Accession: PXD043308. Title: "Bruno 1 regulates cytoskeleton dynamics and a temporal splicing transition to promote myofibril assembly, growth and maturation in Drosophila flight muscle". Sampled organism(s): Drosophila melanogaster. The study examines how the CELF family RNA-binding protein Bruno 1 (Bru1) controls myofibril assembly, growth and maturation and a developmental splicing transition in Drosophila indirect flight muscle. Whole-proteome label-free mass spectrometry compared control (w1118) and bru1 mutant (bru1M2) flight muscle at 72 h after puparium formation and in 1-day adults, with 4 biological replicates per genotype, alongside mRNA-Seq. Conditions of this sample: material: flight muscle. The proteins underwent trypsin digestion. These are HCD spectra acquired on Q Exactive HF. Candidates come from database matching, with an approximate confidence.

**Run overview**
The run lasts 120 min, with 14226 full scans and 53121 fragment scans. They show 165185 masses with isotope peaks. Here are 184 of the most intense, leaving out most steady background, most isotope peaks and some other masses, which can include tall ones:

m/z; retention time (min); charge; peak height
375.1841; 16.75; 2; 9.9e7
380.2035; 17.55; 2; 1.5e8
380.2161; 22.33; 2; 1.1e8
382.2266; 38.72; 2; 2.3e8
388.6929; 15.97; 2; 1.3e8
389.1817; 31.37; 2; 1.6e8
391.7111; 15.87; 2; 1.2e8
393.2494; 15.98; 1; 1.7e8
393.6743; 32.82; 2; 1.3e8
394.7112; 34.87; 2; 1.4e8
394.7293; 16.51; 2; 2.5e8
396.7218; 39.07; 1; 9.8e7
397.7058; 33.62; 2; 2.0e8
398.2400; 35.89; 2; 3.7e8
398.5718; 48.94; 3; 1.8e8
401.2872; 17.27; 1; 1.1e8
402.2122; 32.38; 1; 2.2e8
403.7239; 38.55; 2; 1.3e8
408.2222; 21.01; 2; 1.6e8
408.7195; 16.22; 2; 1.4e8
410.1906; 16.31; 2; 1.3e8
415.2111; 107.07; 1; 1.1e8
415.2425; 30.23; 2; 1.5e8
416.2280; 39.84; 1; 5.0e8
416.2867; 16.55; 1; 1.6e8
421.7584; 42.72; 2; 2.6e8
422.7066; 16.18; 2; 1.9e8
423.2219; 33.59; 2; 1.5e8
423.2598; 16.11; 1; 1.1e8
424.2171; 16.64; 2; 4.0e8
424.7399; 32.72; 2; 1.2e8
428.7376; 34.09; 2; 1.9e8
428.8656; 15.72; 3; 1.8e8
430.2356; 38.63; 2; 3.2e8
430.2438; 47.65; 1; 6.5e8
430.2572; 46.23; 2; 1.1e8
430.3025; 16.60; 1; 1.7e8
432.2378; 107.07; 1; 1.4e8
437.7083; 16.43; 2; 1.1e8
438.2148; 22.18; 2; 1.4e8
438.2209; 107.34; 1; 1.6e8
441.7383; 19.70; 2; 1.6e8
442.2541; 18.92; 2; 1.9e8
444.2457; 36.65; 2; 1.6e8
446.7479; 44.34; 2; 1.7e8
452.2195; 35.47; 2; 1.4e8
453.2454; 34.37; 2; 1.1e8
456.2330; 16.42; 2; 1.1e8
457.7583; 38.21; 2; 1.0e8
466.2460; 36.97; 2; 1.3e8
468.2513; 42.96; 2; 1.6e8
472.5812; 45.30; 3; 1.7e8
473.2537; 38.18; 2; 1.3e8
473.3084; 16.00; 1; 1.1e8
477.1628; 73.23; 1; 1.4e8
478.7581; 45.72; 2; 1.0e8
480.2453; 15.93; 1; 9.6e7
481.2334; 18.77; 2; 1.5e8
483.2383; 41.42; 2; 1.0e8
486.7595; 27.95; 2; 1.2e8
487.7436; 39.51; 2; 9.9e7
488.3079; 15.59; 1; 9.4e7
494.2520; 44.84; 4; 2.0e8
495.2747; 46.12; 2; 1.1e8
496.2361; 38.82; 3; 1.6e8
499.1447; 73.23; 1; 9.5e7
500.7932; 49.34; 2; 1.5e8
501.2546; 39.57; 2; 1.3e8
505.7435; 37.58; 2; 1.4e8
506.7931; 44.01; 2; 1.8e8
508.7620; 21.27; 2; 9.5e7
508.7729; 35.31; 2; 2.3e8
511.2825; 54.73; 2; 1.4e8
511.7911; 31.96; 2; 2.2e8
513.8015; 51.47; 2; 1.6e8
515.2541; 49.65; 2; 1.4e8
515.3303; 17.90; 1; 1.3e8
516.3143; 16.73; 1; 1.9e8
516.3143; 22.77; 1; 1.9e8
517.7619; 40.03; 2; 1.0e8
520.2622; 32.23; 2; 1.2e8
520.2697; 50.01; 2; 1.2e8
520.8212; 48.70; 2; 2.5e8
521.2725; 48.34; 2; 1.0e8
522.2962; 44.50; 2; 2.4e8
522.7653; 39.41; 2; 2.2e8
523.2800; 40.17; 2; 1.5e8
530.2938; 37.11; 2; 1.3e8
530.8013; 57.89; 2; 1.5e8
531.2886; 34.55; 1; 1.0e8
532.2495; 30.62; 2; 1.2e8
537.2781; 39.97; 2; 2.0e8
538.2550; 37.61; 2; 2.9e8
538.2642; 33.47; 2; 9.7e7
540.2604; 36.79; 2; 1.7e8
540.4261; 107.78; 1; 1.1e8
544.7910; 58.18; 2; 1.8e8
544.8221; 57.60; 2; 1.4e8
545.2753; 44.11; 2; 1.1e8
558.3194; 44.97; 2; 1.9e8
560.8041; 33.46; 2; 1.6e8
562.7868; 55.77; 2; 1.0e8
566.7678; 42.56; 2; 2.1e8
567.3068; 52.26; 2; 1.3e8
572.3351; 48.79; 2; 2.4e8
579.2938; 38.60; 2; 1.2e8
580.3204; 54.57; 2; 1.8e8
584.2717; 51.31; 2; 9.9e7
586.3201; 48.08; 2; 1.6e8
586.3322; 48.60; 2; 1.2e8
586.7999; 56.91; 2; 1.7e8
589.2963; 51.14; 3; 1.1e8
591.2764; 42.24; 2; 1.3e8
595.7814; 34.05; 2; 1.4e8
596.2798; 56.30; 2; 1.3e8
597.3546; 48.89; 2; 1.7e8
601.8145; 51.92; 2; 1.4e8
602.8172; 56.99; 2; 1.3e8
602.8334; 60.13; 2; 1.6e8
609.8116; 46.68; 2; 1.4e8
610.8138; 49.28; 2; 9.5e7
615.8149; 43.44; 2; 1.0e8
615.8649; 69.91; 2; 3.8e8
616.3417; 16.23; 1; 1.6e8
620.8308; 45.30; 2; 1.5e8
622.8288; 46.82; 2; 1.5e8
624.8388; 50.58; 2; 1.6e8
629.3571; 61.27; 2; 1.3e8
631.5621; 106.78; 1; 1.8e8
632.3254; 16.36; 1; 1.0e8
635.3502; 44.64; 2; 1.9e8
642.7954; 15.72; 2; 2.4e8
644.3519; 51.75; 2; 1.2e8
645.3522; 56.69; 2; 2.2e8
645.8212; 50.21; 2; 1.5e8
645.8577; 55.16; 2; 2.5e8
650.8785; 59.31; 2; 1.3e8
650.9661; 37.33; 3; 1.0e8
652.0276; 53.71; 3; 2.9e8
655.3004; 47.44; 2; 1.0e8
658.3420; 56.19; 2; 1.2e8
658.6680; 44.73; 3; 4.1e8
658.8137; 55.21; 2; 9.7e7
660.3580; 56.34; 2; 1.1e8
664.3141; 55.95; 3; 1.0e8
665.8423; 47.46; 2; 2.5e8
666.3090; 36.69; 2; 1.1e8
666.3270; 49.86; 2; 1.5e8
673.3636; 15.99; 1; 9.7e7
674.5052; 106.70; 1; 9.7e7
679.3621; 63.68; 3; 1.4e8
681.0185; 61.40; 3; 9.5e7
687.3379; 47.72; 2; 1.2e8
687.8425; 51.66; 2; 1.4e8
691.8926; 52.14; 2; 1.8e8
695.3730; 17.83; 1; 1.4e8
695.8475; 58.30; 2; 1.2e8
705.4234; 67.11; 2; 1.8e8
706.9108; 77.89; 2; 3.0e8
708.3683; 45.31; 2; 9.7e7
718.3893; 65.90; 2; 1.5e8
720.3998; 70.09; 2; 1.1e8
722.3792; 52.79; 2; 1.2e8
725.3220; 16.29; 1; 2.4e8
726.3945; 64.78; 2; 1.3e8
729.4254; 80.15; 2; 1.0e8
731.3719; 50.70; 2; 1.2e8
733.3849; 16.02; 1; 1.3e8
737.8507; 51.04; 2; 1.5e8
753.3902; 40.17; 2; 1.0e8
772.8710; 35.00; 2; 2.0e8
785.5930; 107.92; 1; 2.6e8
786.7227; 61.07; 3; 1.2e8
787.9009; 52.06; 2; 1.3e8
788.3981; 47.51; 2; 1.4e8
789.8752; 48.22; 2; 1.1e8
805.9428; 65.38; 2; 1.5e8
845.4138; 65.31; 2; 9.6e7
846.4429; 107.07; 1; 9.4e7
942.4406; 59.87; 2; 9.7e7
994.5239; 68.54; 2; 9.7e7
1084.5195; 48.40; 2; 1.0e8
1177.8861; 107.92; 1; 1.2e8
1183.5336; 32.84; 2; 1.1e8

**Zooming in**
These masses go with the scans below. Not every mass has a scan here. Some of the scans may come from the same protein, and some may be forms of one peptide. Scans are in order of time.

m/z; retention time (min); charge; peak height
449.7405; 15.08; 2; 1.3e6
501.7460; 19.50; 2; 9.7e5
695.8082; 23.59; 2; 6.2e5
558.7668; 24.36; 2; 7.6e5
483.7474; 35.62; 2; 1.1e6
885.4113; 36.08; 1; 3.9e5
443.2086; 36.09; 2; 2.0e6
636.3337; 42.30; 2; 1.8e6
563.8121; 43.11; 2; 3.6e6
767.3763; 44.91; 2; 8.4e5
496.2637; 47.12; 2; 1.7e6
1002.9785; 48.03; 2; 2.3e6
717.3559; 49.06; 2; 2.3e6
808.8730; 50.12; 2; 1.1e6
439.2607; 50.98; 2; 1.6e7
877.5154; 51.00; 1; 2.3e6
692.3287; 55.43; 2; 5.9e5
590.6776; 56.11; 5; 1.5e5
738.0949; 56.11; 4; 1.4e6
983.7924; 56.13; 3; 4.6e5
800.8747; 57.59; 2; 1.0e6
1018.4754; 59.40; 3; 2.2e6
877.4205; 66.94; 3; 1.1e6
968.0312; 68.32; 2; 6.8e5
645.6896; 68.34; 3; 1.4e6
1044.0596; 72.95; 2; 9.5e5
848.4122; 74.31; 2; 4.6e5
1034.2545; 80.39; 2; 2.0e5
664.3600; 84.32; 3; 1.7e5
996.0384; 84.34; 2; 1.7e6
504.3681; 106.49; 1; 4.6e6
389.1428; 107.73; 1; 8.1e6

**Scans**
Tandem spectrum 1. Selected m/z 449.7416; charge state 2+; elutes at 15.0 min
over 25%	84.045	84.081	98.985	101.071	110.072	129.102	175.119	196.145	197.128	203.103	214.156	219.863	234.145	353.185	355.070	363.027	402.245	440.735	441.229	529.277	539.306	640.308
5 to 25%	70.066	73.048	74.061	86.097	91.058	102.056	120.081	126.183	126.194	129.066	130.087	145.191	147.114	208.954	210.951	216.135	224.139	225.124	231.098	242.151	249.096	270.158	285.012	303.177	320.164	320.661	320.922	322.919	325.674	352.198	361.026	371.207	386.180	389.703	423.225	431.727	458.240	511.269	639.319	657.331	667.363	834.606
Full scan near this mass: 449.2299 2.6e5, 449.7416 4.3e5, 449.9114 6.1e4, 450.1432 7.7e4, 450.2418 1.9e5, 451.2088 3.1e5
Fragment annotation: [(147.114, "y1 +K"), (234.145, "y2 +S"), (371.207, "y3 +H"), (458.240, "y4 +S"), (529.277, "y5 +A"), (657.331, "y6 +Q"), (242.151, "b2 +QL"), (129.102, "y1-H2O"), (130.087, "y1-NH3"), (216.135, "y2-H2O"), (511.269, "y5-H2O"), (639.319, "y6-H2O"), (640.308, "y6-NH3"), (320.164, "y6-H2O 2+"), (320.661, "y6-NH3 2+"), (224.139, "b2-H2O"), (225.124, "b2-NH3"), (352.198, "b3-H2O"), (353.185, "b3-NH3"), (101.071, "a1"), (214.156, "a2"), (440.735, "precursor-H2O 2+"), (441.229, "precursor-NH3 2+"), (84.045, "imm Q-NH3"), (84.081, "imm K-NH3"), (86.097, "imm L/I"), (110.072, "imm H")]
Candidate sequences:
  QLQASHSK (0.99)
Source protein: Limpet, isoform K (Lmpt, Q7KUQ6)

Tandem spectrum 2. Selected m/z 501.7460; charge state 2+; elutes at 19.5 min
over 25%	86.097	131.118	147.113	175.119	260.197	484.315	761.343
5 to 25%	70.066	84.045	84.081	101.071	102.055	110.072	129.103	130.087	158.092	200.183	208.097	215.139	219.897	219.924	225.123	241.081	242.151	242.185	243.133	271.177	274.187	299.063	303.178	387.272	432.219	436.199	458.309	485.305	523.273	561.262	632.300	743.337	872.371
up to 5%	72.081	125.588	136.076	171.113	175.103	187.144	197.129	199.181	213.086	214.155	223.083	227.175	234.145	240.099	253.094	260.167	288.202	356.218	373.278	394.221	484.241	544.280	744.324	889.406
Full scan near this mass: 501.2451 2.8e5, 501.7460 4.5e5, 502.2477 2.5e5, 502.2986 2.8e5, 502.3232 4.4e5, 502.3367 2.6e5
Fragment annotation: [(175.119, "y1 +R"), (303.178, "y2 +Q"), (432.219, "y3 +E"), (561.262, "y4 +E"), (632.300, "y5 +A"), (761.343, "y6 +E"), (889.406, "y7 +Q"), (242.151, "b2 +LQ"), (158.092, "y1-NH3"), (743.337, "y6-H2O"), (744.324, "y6-NH3"), (872.371, "y7-NH3"), (436.199, "y7-H2O 2+"), (225.123, "b2-NH3"), (214.155, "a2"), (84.045, "imm E-H2O"), (86.097, "imm L/I"), (101.071, "imm Q"), (102.055, "imm E")]
Candidate sequences:
  LQEAEEQR (0.99)
Source protein: Limpet, isoform K (Lmpt, Q7KUQ6)

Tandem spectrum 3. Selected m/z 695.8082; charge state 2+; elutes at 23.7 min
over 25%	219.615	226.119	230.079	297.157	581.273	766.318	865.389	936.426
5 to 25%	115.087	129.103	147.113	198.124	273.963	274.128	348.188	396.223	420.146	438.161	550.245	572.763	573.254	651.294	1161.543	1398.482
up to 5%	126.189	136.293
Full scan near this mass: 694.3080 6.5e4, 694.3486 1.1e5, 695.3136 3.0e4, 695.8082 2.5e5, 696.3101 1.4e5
Fragment annotation: [(147.113, "y1 +K"), (348.188, "y3 +SN"), (550.245, "y5 +SD"), (651.294, "y6 +T"), (766.318, "y7 +D"), (865.389, "y8 +V"), (936.426, "y9 +A"), (1161.543, "y11 +PQ"), (581.273, "y11 2+"), (230.079, "b2 +DN"), (129.103, "y1-H2O"), (572.763, "y11-NH3 2+"), (438.161, "b4-NH3"), (198.124, "internal PQ-CO"), (226.119, "internal PQ"), (297.157, "internal PQA"), (396.223, "internal PQAV")]
Candidate sequences:
  DNPQAVDTSDSNK (0.99)
Source protein: Limpet, isoform K (Lmpt, Q7KUQ6)

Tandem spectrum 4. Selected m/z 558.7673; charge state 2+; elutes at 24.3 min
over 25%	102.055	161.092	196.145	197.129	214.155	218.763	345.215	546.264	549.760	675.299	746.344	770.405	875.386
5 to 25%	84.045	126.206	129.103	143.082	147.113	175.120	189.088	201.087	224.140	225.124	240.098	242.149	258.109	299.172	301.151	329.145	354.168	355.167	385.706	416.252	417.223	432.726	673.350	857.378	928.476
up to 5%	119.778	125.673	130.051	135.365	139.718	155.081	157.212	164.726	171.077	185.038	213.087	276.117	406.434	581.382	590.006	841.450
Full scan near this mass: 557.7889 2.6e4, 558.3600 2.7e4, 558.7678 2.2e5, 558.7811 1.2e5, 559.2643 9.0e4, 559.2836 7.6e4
Fragment annotation: [(175.120, "y1 +R"), (417.223, "y3 +NQ"), (546.264, "y4 +E"), (675.299, "y5 +E"), (746.344, "y6 +A"), (875.386, "y7 +E"), (242.149, "b2 +QL"), (329.145, "y5-H2O 2+"), (857.378, "y7-H2O"), (224.140, "b2-H2O"), (225.124, "b2-NH3"), (354.168, "b3-NH3"), (214.155, "a2"), (549.760, "precursor-H2O 2+"), (84.045, "imm E-H2O"), (102.055, "imm E")]
Candidate sequences:
  QLEAEENQR (0.99)
Source protein: Limpet, isoform K (Lmpt, Q7KUQ6)

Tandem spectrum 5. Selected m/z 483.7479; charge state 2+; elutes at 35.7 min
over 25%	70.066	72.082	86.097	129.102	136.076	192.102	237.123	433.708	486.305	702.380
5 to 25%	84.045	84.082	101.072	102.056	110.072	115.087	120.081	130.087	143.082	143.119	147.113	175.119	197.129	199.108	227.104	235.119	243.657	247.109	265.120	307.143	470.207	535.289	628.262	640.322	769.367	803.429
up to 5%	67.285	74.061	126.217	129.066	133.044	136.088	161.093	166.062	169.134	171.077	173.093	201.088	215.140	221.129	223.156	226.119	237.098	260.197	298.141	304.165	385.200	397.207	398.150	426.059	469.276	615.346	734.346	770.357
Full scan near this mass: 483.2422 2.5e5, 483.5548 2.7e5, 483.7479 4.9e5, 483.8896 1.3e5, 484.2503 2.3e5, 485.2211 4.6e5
Fragment annotation: [(175.119, "y1 +R"), (486.305, "y4 +PTL"), (243.657, "y4 2+"), (615.346, "y5 +E"), (702.380, "y6 +S"), (803.429, "y7 +T"), (265.120, "b2 +YT"), (469.276, "y4-NH3"), (247.109, "b2-H2O"), (237.123, "a2"), (197.129, "internal TL-H2O"), (199.108, "internal PT"), (215.140, "internal TL"), (227.104, "internal EP"), (70.066, "imm P"), (74.061, "imm T"), (84.045, "imm E-H2O"), (86.097, "imm L/I"), (102.056, "imm E"), (136.076, "imm Y")]
Candidate sequences:
  YTSEPTLR (0.99)
Source protein: Limpet, isoform K (Lmpt, Q7KUQ6)

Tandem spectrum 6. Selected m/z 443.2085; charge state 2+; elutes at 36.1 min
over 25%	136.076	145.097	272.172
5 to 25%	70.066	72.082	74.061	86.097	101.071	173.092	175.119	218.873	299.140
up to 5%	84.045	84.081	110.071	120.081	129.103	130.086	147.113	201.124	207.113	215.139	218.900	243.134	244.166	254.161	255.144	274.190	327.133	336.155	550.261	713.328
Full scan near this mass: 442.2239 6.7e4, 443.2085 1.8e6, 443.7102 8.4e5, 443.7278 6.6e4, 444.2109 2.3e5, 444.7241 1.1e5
Fragment annotation: [(175.119, "y1 +R"), (272.172, "y2 +P"), (550.261, "y4 +YD"), (713.328, "y5 +Y"), (173.092, "b2 +TA"), (336.155, "b3 +Y"), (254.161, "y2-H2O"), (255.144, "y2-NH3"), (74.061, "a1"), (145.097, "a2"), (299.140, "internal YY-CO"), (327.133, "internal YY"), (70.066, "imm P"), (136.076, "imm Y")]
Candidate sequences:
  TAYYDPR (0.98)
Source protein: Large ribosomal subunit protein uL15m (mRpL15, Q8T9L3)

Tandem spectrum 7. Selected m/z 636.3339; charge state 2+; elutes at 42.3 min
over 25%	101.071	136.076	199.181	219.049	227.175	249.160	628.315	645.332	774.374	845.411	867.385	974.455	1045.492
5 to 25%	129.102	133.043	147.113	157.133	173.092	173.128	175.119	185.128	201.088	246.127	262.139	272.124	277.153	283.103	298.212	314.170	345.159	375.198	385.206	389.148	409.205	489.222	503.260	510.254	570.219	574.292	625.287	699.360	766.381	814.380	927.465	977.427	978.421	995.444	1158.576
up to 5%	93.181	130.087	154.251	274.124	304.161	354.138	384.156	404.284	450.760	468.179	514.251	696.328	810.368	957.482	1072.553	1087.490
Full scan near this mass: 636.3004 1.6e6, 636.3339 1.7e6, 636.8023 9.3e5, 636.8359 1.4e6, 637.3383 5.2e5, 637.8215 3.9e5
Fragment annotation: [(175.119, "y1 +R"), (304.161, "y2 +E"), (375.198, "y3 +A"), (503.260, "y4 +Q"), (574.292, "y5 +A"), (645.332, "y6 +A"), (774.374, "y7 +E"), (845.411, "y8 +A"), (974.455, "y9 +E"), (1045.492, "y10 +A"), (1158.576, "y11 +L"), (227.175, "b2 +IL"), (298.212, "b3 +A"), (199.181, "a2"), (157.133, "internal LA-CO"), (173.092, "internal AE-CO"), (185.128, "internal LA"), (201.088, "internal AE"), (272.124, "internal AEA"), (314.170, "internal LAE"), (385.206, "internal LAEA"), (101.071, "imm Q")]
Candidate sequences:
  ILAEAEAAQAER (0.99)
Source protein: Limpet, isoform K (Lmpt, Q7KUQ6)

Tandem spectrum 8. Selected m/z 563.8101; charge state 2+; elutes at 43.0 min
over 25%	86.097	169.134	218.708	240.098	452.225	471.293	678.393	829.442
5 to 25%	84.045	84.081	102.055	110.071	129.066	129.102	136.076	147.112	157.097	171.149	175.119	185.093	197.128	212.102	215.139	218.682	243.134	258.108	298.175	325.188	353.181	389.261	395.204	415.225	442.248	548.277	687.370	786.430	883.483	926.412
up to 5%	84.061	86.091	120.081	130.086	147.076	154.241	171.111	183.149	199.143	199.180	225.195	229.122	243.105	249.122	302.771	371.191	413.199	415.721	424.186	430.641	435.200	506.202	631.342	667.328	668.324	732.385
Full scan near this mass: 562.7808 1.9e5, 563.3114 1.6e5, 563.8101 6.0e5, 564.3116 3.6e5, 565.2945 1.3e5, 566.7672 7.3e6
Fragment annotation: [(147.112, "y1 +K"), (631.342, "y6"), (732.385, "y7 +T"), (829.442, "y8 +P"), (415.225, "y8 2+"), (185.093, "b2 +SP"), (298.175, "b3 +L"), (129.102, "y1-H2O"), (130.086, "y1-NH3"), (157.097, "a2"), (84.045, "imm E-H2O"), (84.081, "imm K-NH3"), (86.097, "imm L/I"), (102.055, "imm E")]
Candidate sequences:
  SPLPTAGNIEK (0.75)
Source protein: Limpet, isoform K (Lmpt, Q7KUQ6), if the peptide is right

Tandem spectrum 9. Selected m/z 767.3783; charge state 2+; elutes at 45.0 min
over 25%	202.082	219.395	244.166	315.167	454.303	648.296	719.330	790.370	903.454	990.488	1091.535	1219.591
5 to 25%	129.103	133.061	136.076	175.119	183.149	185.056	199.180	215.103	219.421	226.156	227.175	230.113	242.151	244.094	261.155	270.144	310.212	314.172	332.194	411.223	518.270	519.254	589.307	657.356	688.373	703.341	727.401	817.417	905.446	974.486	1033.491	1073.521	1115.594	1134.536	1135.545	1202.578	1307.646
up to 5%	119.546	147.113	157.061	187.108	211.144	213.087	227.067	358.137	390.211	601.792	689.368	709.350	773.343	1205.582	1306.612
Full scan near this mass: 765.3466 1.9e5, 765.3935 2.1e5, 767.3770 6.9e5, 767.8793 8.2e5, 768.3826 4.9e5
Fragment annotation: [(175.119, "y1 +R"), (390.211, "y3 +QS"), (519.254, "y4 +E"), (648.296, "y5 +E"), (719.330, "y6 +A"), (790.370, "y7 +A"), (903.454, "y8 +I"), (990.488, "y9 +S"), (1091.535, "y10 +T"), (1219.591, "y11 +Q"), (202.082, "b2 +SN"), (315.167, "b3 +L"), (773.343, "y7-NH3"), (1073.521, "y10-H2O"), (601.792, "y11-NH3 2+"), (185.056, "b2-NH3"), (230.113, "internal QT"), (242.151, "internal LQ")]
Candidate sequences:
  SNLQTSIAAEEQSR (0.99)
Source protein: Limpet, isoform K (Lmpt, Q7KUQ6)

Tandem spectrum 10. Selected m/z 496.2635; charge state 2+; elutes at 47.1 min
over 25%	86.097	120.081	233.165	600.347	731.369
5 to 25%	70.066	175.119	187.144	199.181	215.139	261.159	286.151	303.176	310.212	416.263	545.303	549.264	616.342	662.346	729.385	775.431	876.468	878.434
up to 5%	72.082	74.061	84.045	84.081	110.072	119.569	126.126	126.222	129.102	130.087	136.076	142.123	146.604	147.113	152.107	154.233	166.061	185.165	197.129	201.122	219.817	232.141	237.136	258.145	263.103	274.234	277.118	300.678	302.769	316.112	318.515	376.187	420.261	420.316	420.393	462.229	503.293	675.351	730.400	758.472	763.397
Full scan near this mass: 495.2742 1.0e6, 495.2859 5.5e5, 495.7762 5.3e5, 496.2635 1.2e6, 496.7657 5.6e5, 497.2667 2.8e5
Fragment annotation: [(175.119, "y1 +R"), (303.176, "y2 +Q"), (416.263, "y3 +I"), (545.303, "y4 +E"), (616.342, "y5 +A"), (731.369, "y6 +D"), (878.434, "y7 +F"), (261.159, "b2 +LF"), (376.187, "b3 +D"), (286.151, "y2-NH3"), (233.165, "a2"), (263.103, "internal FD"), (316.112, "internal DAE"), (84.045, "imm E-H2O"), (86.097, "imm L/I"), (120.081, "imm F")]
Candidate sequences:
  LFDAEIQR (0.99)
Source protein: Limpet, isoform K (Lmpt, Q7KUQ6)
Looks chimeric with: LTLLSTEGR/2 at m/z 495.29, with b2 215.139, y2 232.141, y4 462.229, y5 549.264, y6 662.346, y7 775.431

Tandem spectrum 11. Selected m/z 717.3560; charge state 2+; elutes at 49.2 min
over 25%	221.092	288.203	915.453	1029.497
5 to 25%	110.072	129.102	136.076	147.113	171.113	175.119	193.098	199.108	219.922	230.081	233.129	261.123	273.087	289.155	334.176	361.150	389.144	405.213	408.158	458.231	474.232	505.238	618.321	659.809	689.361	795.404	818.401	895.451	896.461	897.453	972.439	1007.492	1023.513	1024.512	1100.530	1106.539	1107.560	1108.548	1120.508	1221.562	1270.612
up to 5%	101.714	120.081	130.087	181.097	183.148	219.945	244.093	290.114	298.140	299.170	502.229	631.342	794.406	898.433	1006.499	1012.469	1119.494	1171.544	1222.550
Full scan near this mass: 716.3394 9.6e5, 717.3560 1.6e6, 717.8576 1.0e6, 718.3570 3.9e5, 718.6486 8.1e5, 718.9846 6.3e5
Fragment annotation: [(175.119, "y1 +R"), (505.238, "y4 +SQD"), (618.321, "y5 +I"), (689.361, "y6 +A"), (818.401, "y7 +E"), (915.453, "y8 +P"), (458.231, "y8 2+"), (1029.497, "y9 +N"), (1100.530, "y10 +A"), (221.092, "b2 +GY"), (334.176, "b3 +L"), (405.213, "b4 +A"), (898.433, "y8-NH3"), (1012.469, "y9-NH3"), (502.229, "b5-NH3"), (193.098, "a2"), (244.093, "internal QD"), (298.140, "internal PEA"), (299.170, "internal LAN"), (136.076, "imm Y")]
Candidate sequences:
  GYLANPEAISQDR (0.99)
Source protein: Large ribosomal subunit protein uL15m (mRpL15, Q8T9L3)

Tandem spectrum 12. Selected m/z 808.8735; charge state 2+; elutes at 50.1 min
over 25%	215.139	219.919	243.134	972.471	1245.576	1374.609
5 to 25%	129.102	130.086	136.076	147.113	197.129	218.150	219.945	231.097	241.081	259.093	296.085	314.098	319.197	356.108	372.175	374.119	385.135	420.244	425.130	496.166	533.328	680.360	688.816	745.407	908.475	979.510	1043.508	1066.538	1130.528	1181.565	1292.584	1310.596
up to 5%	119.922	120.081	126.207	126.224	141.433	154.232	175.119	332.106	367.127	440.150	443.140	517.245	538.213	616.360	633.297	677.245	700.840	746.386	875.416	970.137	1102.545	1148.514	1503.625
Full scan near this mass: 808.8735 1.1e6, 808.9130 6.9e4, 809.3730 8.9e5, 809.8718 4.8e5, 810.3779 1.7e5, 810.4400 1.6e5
Fragment annotation: [(147.113, "y1 +K"), (218.150, "y2 +A"), (319.197, "y3 +T"), (420.244, "y4 +T"), (533.328, "y5 +L"), (680.360, "y6 +M(ox)"), (972.471, "y8 +YE"), (1043.508, "y9 +A"), (1130.528, "y10 +S"), (1245.576, "y11 +D"), (1374.609, "y12 +E"), (243.134, "b2 +IE"), (372.175, "b3 +E"), (129.102, "y1-H2O"), (130.086, "y1-NH3"), (745.407, "y7-CH4SO"), (908.475, "y8-CH4SO"), (979.510, "y9-CH4SO"), (1066.538, "y10-CH4SO"), (1181.565, "y11-CH4SO"), (215.139, "a2"), (231.097, "internal EE-CO"), (241.081, "internal EE-H2O"), (259.093, "internal EE"), (314.098, "internal EDS-H2O"), (332.106, "internal EDS"), (356.108, "internal EED-H2O"), (374.119, "internal EED"), (440.150, "internal YEM(ox)"), (136.076, "imm Y")]
Candidate sequences:
  IEEDSAYEM(ox)LTTAK (0.99)
Source protein: Large ribosomal subunit protein uL15m (mRpL15, Q8T9L3)

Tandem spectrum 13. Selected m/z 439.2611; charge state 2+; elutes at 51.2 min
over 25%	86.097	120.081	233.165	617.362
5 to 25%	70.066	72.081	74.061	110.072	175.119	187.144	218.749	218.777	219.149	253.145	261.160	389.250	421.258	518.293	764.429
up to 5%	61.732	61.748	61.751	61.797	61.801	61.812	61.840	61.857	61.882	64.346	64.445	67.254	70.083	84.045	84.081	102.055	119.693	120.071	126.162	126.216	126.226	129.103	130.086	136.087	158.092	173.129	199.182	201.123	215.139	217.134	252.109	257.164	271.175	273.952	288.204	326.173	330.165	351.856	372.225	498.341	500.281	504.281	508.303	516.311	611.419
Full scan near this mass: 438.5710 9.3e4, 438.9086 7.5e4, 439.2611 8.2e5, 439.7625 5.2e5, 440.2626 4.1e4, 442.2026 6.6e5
Fragment annotation: [(175.119, "y1 +R"), (288.204, "y2 +L"), (389.250, "y3 +T"), (518.293, "y4 +E"), (617.362, "y5 +V"), (764.429, "y6 +F"), (261.160, "b2 +LF"), (158.092, "y1-NH3"), (271.175, "y2-NH3"), (372.225, "y3-NH3"), (500.281, "y4-H2O"), (233.165, "a2"), (187.144, "internal TL-CO"), (215.139, "internal TL"), (330.165, "internal VET"), (72.081, "imm V"), (74.061, "imm T"), (84.045, "imm E-H2O"), (86.097, "imm L/I"), (102.055, "imm E"), (120.081, "imm F")]
Candidate sequences:
  LFVETLR (0.99)
Source protein: Limpet, isoform K (Lmpt, Q7KUQ6)

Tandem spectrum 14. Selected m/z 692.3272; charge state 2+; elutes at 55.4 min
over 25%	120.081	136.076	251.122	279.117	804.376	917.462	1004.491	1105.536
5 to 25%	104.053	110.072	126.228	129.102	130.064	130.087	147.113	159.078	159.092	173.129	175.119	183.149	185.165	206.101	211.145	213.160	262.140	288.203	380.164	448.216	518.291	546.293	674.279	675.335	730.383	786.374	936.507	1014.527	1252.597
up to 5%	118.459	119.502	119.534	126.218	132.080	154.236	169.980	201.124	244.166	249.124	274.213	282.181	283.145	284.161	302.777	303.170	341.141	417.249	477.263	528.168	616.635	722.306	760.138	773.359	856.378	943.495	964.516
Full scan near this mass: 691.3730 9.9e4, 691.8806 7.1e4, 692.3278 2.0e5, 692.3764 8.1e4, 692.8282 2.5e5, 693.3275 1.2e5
Fragment annotation: [(175.119, "y1 +R"), (288.203, "y2 +L"), (417.249, "y3 +E"), (546.293, "y4 +E"), (675.335, "y5 +E"), (804.376, "y6 +E"), (917.462, "y7 +L"), (1004.491, "y8 +S"), (1105.536, "y9 +T"), (1252.597, "y10 +F"), (279.117, "b2 +MF"), (380.164, "b3 +T"), (786.374, "y6-H2O"), (251.122, "a2"), (173.129, "internal SL-CO"), (201.124, "internal SL"), (249.124, "internal FT"), (104.053, "imm M"), (120.081, "imm F")]
Candidate sequences:
  MFTSLEEEELR (0.99)
Source protein: Limpet, isoform K (Lmpt, Q7KUQ6)

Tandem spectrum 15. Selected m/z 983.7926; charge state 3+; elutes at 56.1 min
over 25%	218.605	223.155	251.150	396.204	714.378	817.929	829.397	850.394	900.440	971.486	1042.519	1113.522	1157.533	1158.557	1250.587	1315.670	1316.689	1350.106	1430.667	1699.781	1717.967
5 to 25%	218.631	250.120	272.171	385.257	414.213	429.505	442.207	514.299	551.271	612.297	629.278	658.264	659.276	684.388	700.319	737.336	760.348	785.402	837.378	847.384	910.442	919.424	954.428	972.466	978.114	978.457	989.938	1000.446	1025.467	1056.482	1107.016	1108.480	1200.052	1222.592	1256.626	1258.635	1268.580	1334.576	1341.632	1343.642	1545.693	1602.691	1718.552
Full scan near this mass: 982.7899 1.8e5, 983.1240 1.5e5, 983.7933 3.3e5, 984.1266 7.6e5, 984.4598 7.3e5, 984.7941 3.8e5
Fragment annotation: [(272.171, "y2 +PR"), (385.257, "y3 +L"), (514.299, "y4 +E"), (714.378, "y6 +AE"), (829.397, "y7 +D"), (900.440, "y8 +A"), (971.486, "y9 +A"), (1042.519, "y10 +A"), (1157.533, "y11 +D"), (1256.626, "y12 +V"), (1343.642, "y13 +S"), (1430.667, "y14 +S"), (1545.693, "y15 +D"), (1699.781, "y17 +PG"), (850.394, "y17 2+"), (1056.482, "y20 2+ +FQH"), (1107.016, "y21 2+ +T"), (1200.052, "y22 2+ +W"), (1268.580, "y23 2+ +H"), (1350.106, "y24 2+ +Y"), (251.150, "b2 +HL"), (414.213, "b3 +Y"), (551.271, "b4 +H"), (1113.522, "b8"), (1250.587, "b9 +H"), (760.348, "b12 2+ +PGD"), (847.384, "b14 2+ +SS"), (954.428, "b16 2+ +VD"), (989.938, "b17 2+ +A"), (1025.467, "b18 2+ +A"), (442.207, "y8-NH3 2+"), (396.204, "b3-H2O"), (223.155, "a2"), (1222.592, "a9"), (978.114, "precursor-NH3 3+")]
Candidate sequences:
  HLYHWTFQHPGDSSVDAAADAEELPR (0.99)
Source protein: Limpet, isoform K (Lmpt, Q7KUQ6)

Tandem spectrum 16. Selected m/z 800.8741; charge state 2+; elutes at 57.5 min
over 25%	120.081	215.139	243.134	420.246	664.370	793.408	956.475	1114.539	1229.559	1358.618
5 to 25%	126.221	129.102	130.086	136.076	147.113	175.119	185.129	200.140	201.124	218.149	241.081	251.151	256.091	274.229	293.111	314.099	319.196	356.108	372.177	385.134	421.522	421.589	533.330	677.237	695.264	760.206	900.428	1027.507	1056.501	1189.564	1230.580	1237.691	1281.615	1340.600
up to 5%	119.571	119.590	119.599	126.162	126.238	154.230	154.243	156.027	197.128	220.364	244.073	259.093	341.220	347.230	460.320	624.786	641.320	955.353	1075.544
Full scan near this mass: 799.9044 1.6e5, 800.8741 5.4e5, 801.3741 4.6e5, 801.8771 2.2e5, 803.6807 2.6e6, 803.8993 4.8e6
Compared with scan 12, the neutral mass is about 16.00 Da lighter. The peaks in common include that scan's b2, b3, y1, y2, y3, y4 and y5. Shifted by that mass: scan 12's y6 to 664.370, y8 to 956.475, y9 to 1027.507, y10 to 1114.539, y11 to 1229.559.
Fragment annotation: [(147.113, "y1 +K"), (218.149, "y2 +A"), (319.196, "y3 +T"), (420.246, "y4 +T"), (533.330, "y5 +L"), (664.370, "y6 +M"), (793.408, "y7 +E"), (956.475, "y8 +Y"), (1027.507, "y9 +A"), (1114.539, "y10 +S"), (1229.559, "y11 +D"), (1358.618, "y12 +E"), (243.134, "b2 +IE"), (372.177, "b3 +E"), (129.102, "y1-H2O"), (130.086, "y1-NH3"), (200.140, "y2-H2O"), (201.124, "y2-NH3"), (1340.600, "y12-H2O"), (215.139, "a2"), (241.081, "internal EE-H2O"), (259.093, "internal EE"), (293.111, "internal YE"), (136.076, "imm Y")]
Candidate sequences:
  IEEDSAYEMLTTAK (0.99)
Source protein: Large ribosomal subunit protein uL15m (mRpL15, Q8T9L3)

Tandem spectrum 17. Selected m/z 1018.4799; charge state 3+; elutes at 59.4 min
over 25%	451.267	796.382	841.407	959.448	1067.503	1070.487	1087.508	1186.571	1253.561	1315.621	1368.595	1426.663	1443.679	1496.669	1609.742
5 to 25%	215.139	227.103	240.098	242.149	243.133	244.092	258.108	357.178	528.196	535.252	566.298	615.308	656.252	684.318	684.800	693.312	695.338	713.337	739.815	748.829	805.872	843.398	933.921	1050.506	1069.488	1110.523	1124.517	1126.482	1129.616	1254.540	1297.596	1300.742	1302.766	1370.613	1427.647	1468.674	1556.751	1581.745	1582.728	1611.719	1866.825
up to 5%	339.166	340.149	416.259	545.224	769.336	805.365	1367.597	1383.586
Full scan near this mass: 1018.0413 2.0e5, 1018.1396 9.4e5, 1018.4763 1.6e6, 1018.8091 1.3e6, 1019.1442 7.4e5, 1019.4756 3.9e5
Fragment annotation: [(451.267, "y3 +YLR"), (566.298, "y4 +D"), (695.338, "y5 +E"), (796.382, "y6 +T"), (959.448, "y7 +Y"), (1087.508, "y8 +Q"), (1186.571, "y9 +V"), (1315.621, "y10 +E"), (1443.679, "y11 +Q"), (1556.751, "y12 +I"), (1297.596, "y21 2+"), (243.133, "b2 +IE"), (615.308, "b5 +SER"), (841.407, "b7 +PE"), (1067.503, "b9 +PE"), (1124.517, "b10 +G"), (1253.561, "b11 +E"), (1368.595, "b12 +D"), (684.800, "b12 2+"), (1496.669, "b13 +Q"), (748.829, "b13 2+"), (1609.742, "b14 +I"), (805.365, "b14 2+"), (1866.825, "b16 +QE"), (933.921, "b16 2+"), (339.166, "y5-H2O 2+"), (1069.488, "y8-H2O"), (1070.487, "y8-NH3"), (535.252, "y8-H2O 2+"), (1426.663, "y11-NH3"), (713.337, "y11-H2O 2+"), (739.815, "b13-H2O 2+"), (215.139, "a2"), (1581.745, "a14"), (227.103, "internal PE"), (240.098, "internal QE-H2O"), (242.149, "internal QI"), (244.092, "internal DQ"), (258.108, "internal QE"), (357.178, "internal DQI"), (528.196, "internal PEGED"), (656.252, "internal PEGEDQ"), (805.872, "b14 2+ isotope")]
Candidate sequences:
  IESERPEPEGEDQIQEVQYTEDYLR via the M+1 peak (0.99)
Source protein: Limpet, isoform K (Lmpt, Q7KUQ6)

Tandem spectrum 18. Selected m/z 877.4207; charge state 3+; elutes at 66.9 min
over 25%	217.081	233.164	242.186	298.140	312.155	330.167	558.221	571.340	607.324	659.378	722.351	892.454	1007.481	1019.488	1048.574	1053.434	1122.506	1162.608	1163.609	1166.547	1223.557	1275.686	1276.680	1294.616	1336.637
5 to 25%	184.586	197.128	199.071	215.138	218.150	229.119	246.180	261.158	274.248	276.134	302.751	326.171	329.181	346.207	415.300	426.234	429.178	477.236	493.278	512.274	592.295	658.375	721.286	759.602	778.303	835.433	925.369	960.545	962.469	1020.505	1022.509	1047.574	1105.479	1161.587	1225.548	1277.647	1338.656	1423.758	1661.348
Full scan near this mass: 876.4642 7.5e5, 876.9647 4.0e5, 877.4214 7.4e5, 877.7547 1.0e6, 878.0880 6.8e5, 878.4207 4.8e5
Fragment annotation: [(218.150, "y2 +AK"), (346.207, "y3 +Q"), (493.278, "y4 +F"), (607.324, "y5 +N"), (722.351, "y6 +D"), (835.433, "y7 +L"), (892.454, "y8 +G"), (1007.481, "y9 +D"), (1122.506, "y10 +D"), (1223.557, "y11 +T"), (1336.637, "y12 +L"), (242.186, "b2 +LK"), (962.469, "b8"), (1019.488, "b9 +G"), (1166.547, "b10 +F"), (1294.616, "b11 +Q"), (329.181, "y3-NH3"), (1105.479, "y10-NH3"), (197.128, "b4-NH3 2+"), (261.158, "b5-H2O 2+"), (199.071, "internal TD-H2O"), (215.138, "internal LT"), (217.081, "internal TD"), (229.119, "internal LD"), (276.134, "internal FQ"), (298.140, "internal PAE"), (312.155, "internal LTD-H2O"), (330.167, "internal LTD"), (426.234, "internal KPAE"), (429.178, "internal PAEM"), (558.221, "internal PAEME"), (721.286, "internal PAEMEY")]
Candidate sequences:
  LKPAEMEYGFQLTDDGLDNFQAK (0.99)
Source protein: Large ribosomal subunit protein uL15m (mRpL15, Q8T9L3)

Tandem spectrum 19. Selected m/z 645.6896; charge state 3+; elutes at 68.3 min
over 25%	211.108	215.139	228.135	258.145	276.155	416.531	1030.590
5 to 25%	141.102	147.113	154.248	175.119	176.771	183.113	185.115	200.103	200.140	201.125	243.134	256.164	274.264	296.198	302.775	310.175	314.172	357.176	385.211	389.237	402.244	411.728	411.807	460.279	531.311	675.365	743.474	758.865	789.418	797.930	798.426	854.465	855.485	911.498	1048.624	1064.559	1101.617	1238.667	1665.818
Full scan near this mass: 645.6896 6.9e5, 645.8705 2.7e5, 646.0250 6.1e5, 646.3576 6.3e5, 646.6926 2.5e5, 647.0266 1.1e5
Fragment annotation: [(147.113, "y1 +K"), (276.155, "y2 +E"), (389.237, "y3 +I"), (460.279, "y4 +A"), (531.311, "y5 +A"), (743.474, "y7 +VI"), (1030.590, "y10 +SEA"), (1101.617, "y11 +A"), (1238.667, "y12 +H"), (797.930, "y15 2+ +EVQ"), (854.465, "y16 2+ +I"), (911.498, "y17 2+ +N"), (228.135, "b2 +IN"), (258.145, "y2-H2O"), (675.365, "y13-NH3 2+"), (789.418, "y15-NH3 2+"), (211.108, "b2-NH3"), (200.140, "a2"), (215.139, "internal IE-CO"), (243.134, "internal IE"), (256.164, "internal IAA"), (314.172, "internal AIE"), (357.176, "internal NIE"), (385.211, "internal AAIE"), (798.426, "y15 2+ isotope")]
Candidate sequences:
  INIEVQHASEAVIAAIEK (0.99)
Source protein: Large ribosomal subunit protein uL15m (mRpL15, Q8T9L3)

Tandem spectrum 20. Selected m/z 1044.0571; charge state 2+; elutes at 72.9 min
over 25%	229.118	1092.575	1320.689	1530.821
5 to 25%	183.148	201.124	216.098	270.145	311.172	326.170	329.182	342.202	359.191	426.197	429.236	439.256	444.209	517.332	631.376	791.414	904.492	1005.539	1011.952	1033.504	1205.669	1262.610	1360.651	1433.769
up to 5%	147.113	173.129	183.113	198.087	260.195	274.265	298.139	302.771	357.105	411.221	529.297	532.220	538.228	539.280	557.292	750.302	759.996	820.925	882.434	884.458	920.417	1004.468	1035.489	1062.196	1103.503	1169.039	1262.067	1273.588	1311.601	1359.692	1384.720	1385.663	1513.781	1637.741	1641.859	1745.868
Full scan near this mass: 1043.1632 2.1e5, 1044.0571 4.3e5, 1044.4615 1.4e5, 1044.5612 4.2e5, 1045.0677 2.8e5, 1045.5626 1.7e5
Fragment annotation: [(147.113, "y1 +K"), (260.195, "y2 +L"), (517.332, "y5 +SGL"), (631.376, "y6 +N"), (791.414, "y7 +C(cam)"), (904.492, "y8 +L"), (1005.539, "y9 +T"), (1092.575, "y10 +S"), (1205.669, "y11 +I"), (1320.689, "y12 +D"), (1433.769, "y13 +I"), (1530.821, "y14 +P"), (229.118, "b2 +ID"), (342.202, "b3 +I"), (429.236, "b4 +S"), (557.292, "b5 +Q"), (1513.781, "y14-NH3"), (1641.859, "y15-NH3"), (411.221, "b4-H2O"), (539.280, "b5-H2O"), (201.124, "a2"), (529.297, "a5"), (198.087, "internal SQ-H2O"), (216.098, "internal SQ"), (311.172, "internal ISQ-H2O"), (326.170, "internal PID"), (329.182, "internal ISQ"), (439.256, "internal PIDI"), (444.209, "internal DISQ")]
Candidate sequences:
  IDISQPIDISTLC(cam)NSGLLK (0.99)
Source protein: Large ribosomal subunit protein uL15m (mRpL15, Q8T9L3)

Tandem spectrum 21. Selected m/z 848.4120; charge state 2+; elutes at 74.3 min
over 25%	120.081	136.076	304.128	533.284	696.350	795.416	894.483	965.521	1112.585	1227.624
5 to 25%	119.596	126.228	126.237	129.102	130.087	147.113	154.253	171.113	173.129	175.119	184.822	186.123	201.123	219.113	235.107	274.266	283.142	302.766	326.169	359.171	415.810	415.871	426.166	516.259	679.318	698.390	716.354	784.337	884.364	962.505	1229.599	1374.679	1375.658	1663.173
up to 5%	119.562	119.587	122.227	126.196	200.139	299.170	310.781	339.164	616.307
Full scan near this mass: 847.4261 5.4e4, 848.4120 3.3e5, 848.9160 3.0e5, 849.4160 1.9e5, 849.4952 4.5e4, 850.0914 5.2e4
Fragment annotation: [(175.119, "y1 +R"), (533.284, "y4 +PNF"), (696.350, "y5 +Y"), (795.416, "y6 +V"), (894.483, "y7 +V"), (965.521, "y8 +A"), (1112.585, "y9 +F"), (1227.624, "y10 +D"), (1374.679, "y11 +F"), (516.259, "y4-NH3"), (679.318, "y5-NH3"), (304.128, "b3-H2O"), (784.337, "b7-H2O"), (171.113, "internal AV"), (219.113, "internal FA"), (359.171, "internal PNF"), (426.166, "internal YFD"), (120.081, "imm F"), (136.076, "imm Y")]
Candidate sequences:
  GTYFDFAVVYPNFR (0.99)
Source protein: Histone deacetylase complex subunit SAP18 (Bin1, Q9VEX9)

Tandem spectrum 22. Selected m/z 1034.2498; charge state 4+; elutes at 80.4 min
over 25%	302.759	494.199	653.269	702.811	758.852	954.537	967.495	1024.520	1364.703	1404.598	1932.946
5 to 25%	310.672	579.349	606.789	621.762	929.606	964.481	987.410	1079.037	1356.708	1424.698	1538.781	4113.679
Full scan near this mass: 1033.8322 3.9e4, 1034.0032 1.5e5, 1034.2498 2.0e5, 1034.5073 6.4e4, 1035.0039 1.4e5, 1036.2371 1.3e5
Fragment annotation: [(954.537, "y8"), (1932.946, "y16"), (1364.703, "y23 2+"), (987.410, "b8"), (494.199, "b8 2+"), (653.269, "b11 2+ +FGN"), (1404.598, "b12 +V"), (702.811, "b12 2+"), (1079.037, "y18-NH3 2+")]
Candidate sequences:
  HHSVSEYM(ox)FGNVPTNELQIYTWQDATLHELTSLVR via the M+2 peak (0.45)
  HHSVSEYM(ox)FGNVPTNELQIYTWQ(deam)DATLHELTSLVR via the M+1 peak (0.05)
  HHSVSEYM(ox)FGNVPTN(deam)ELQIYTWQDATLHELTSLVR via the M+1 peak (0.05)
Deamidation and a 13C precursor both add about 1 Da.
Source protein: Histone deacetylase complex subunit SAP18 (Bin1, Q9VEX9), if the peptide is right

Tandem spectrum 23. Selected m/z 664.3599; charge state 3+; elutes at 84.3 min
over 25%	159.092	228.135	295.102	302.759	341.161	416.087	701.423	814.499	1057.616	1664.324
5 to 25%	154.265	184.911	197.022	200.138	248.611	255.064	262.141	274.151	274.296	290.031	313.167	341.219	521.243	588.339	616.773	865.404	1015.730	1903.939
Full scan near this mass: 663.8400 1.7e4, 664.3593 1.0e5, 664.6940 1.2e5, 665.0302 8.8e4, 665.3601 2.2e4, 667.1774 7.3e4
Fragment annotation: [(262.141, "y2 +DK"), (588.339, "y5 +NIV"), (701.423, "y6 +I"), (814.499, "y7 +L"), (1057.616, "y9 +GW"), (228.135, "b2 +QV"), (521.243, "b4-NH3"), (200.138, "a2"), (341.161, "internal PGW"), (341.219, "internal LIN"), (159.092, "imm W")]
Candidate sequences:
  QVFYGLEPGWLINIVDK (0.90)
Source protein: Large ribosomal subunit protein uL15m (mRpL15, Q8T9L3)

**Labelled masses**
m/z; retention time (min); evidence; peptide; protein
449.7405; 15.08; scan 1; QLQASHSK; Lmpt
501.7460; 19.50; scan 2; LQEAEEQR; Lmpt
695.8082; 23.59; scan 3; DNPQAVDTSDSNK; Lmpt
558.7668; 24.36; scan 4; QLEAEENQR; Lmpt
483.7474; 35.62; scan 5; YTSEPTLR; Lmpt
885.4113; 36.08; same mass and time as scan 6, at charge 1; TAYYDPR; mRpL15
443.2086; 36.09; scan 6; TAYYDPR; mRpL15
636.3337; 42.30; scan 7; ILAEAEAAQAER; Lmpt
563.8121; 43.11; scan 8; SPLPTAGNIEK (uncertain); Lmpt, if the peptide is right
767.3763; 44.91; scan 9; SNLQTSIAAEEQSR; Lmpt
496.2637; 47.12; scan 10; LFDAEIQR; Lmpt
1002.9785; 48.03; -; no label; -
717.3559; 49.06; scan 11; GYLANPEAISQDR; mRpL15
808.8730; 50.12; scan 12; IEEDSAYEM(ox)LTTAK; mRpL15
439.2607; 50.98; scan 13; LFVETLR; Lmpt
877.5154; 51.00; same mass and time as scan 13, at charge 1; LFVETLR; Lmpt
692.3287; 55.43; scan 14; MFTSLEEEELR; Lmpt
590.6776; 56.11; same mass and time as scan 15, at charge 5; HLYHWTFQHPGDSSVDAAADAEELPR; Lmpt
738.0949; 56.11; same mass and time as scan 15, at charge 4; HLYHWTFQHPGDSSVDAAADAEELPR; Lmpt
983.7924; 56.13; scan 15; HLYHWTFQHPGDSSVDAAADAEELPR; Lmpt
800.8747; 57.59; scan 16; IEEDSAYEMLTTAK; mRpL15
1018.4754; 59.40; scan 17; IESERPEPEGEDQIQEVQYTEDYLR via the M+1 peak; Lmpt
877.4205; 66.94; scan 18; LKPAEMEYGFQLTDDGLDNFQAK; mRpL15
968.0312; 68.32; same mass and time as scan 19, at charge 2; INIEVQHASEAVIAAIEK; mRpL15
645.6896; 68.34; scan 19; INIEVQHASEAVIAAIEK; mRpL15
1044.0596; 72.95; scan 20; IDISQPIDISTLC(cam)NSGLLK; mRpL15
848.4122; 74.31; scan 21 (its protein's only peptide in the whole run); GTYFDFAVVYPNFR; Bin1 (rests on one peptide)
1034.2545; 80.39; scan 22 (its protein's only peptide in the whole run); HHSVSEYM(ox)FGNVPTNELQIYTWQDATLHELTSLVR via the M+2 peak (only a guess); Bin1, if the peptide is right (rests on one peptide)
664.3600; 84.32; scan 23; QVFYGLEPGWLINIVDK; mRpL15
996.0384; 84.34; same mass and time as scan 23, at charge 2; QVFYGLEPGWLINIVDK; mRpL15
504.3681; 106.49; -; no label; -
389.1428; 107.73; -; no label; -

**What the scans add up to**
- Scans 1, 2, 3, 4, 5, 7, 9, 10, 13, 14, 15 and 17: 12 peptides of Limpet, isoform K (Lmpt, Q7KUQ6). These scans cover residues 34-59, 177-185, 216-223, 254-265, 267-274, 359-366, 461-485, 532-542, 554-561, 679-705 and 985-991 of its 2147 residues. Scan 8 may belong here too.
- Scans 6, 11, 12, 16, 18, 19, 20 and 23: 7 peptides of Large ribosomal subunit protein uL15m (mRpL15, Q8T9L3). These scans cover residues 109-168, 175-181, 220-232, 246-259 and 263-279 of its 286 residues.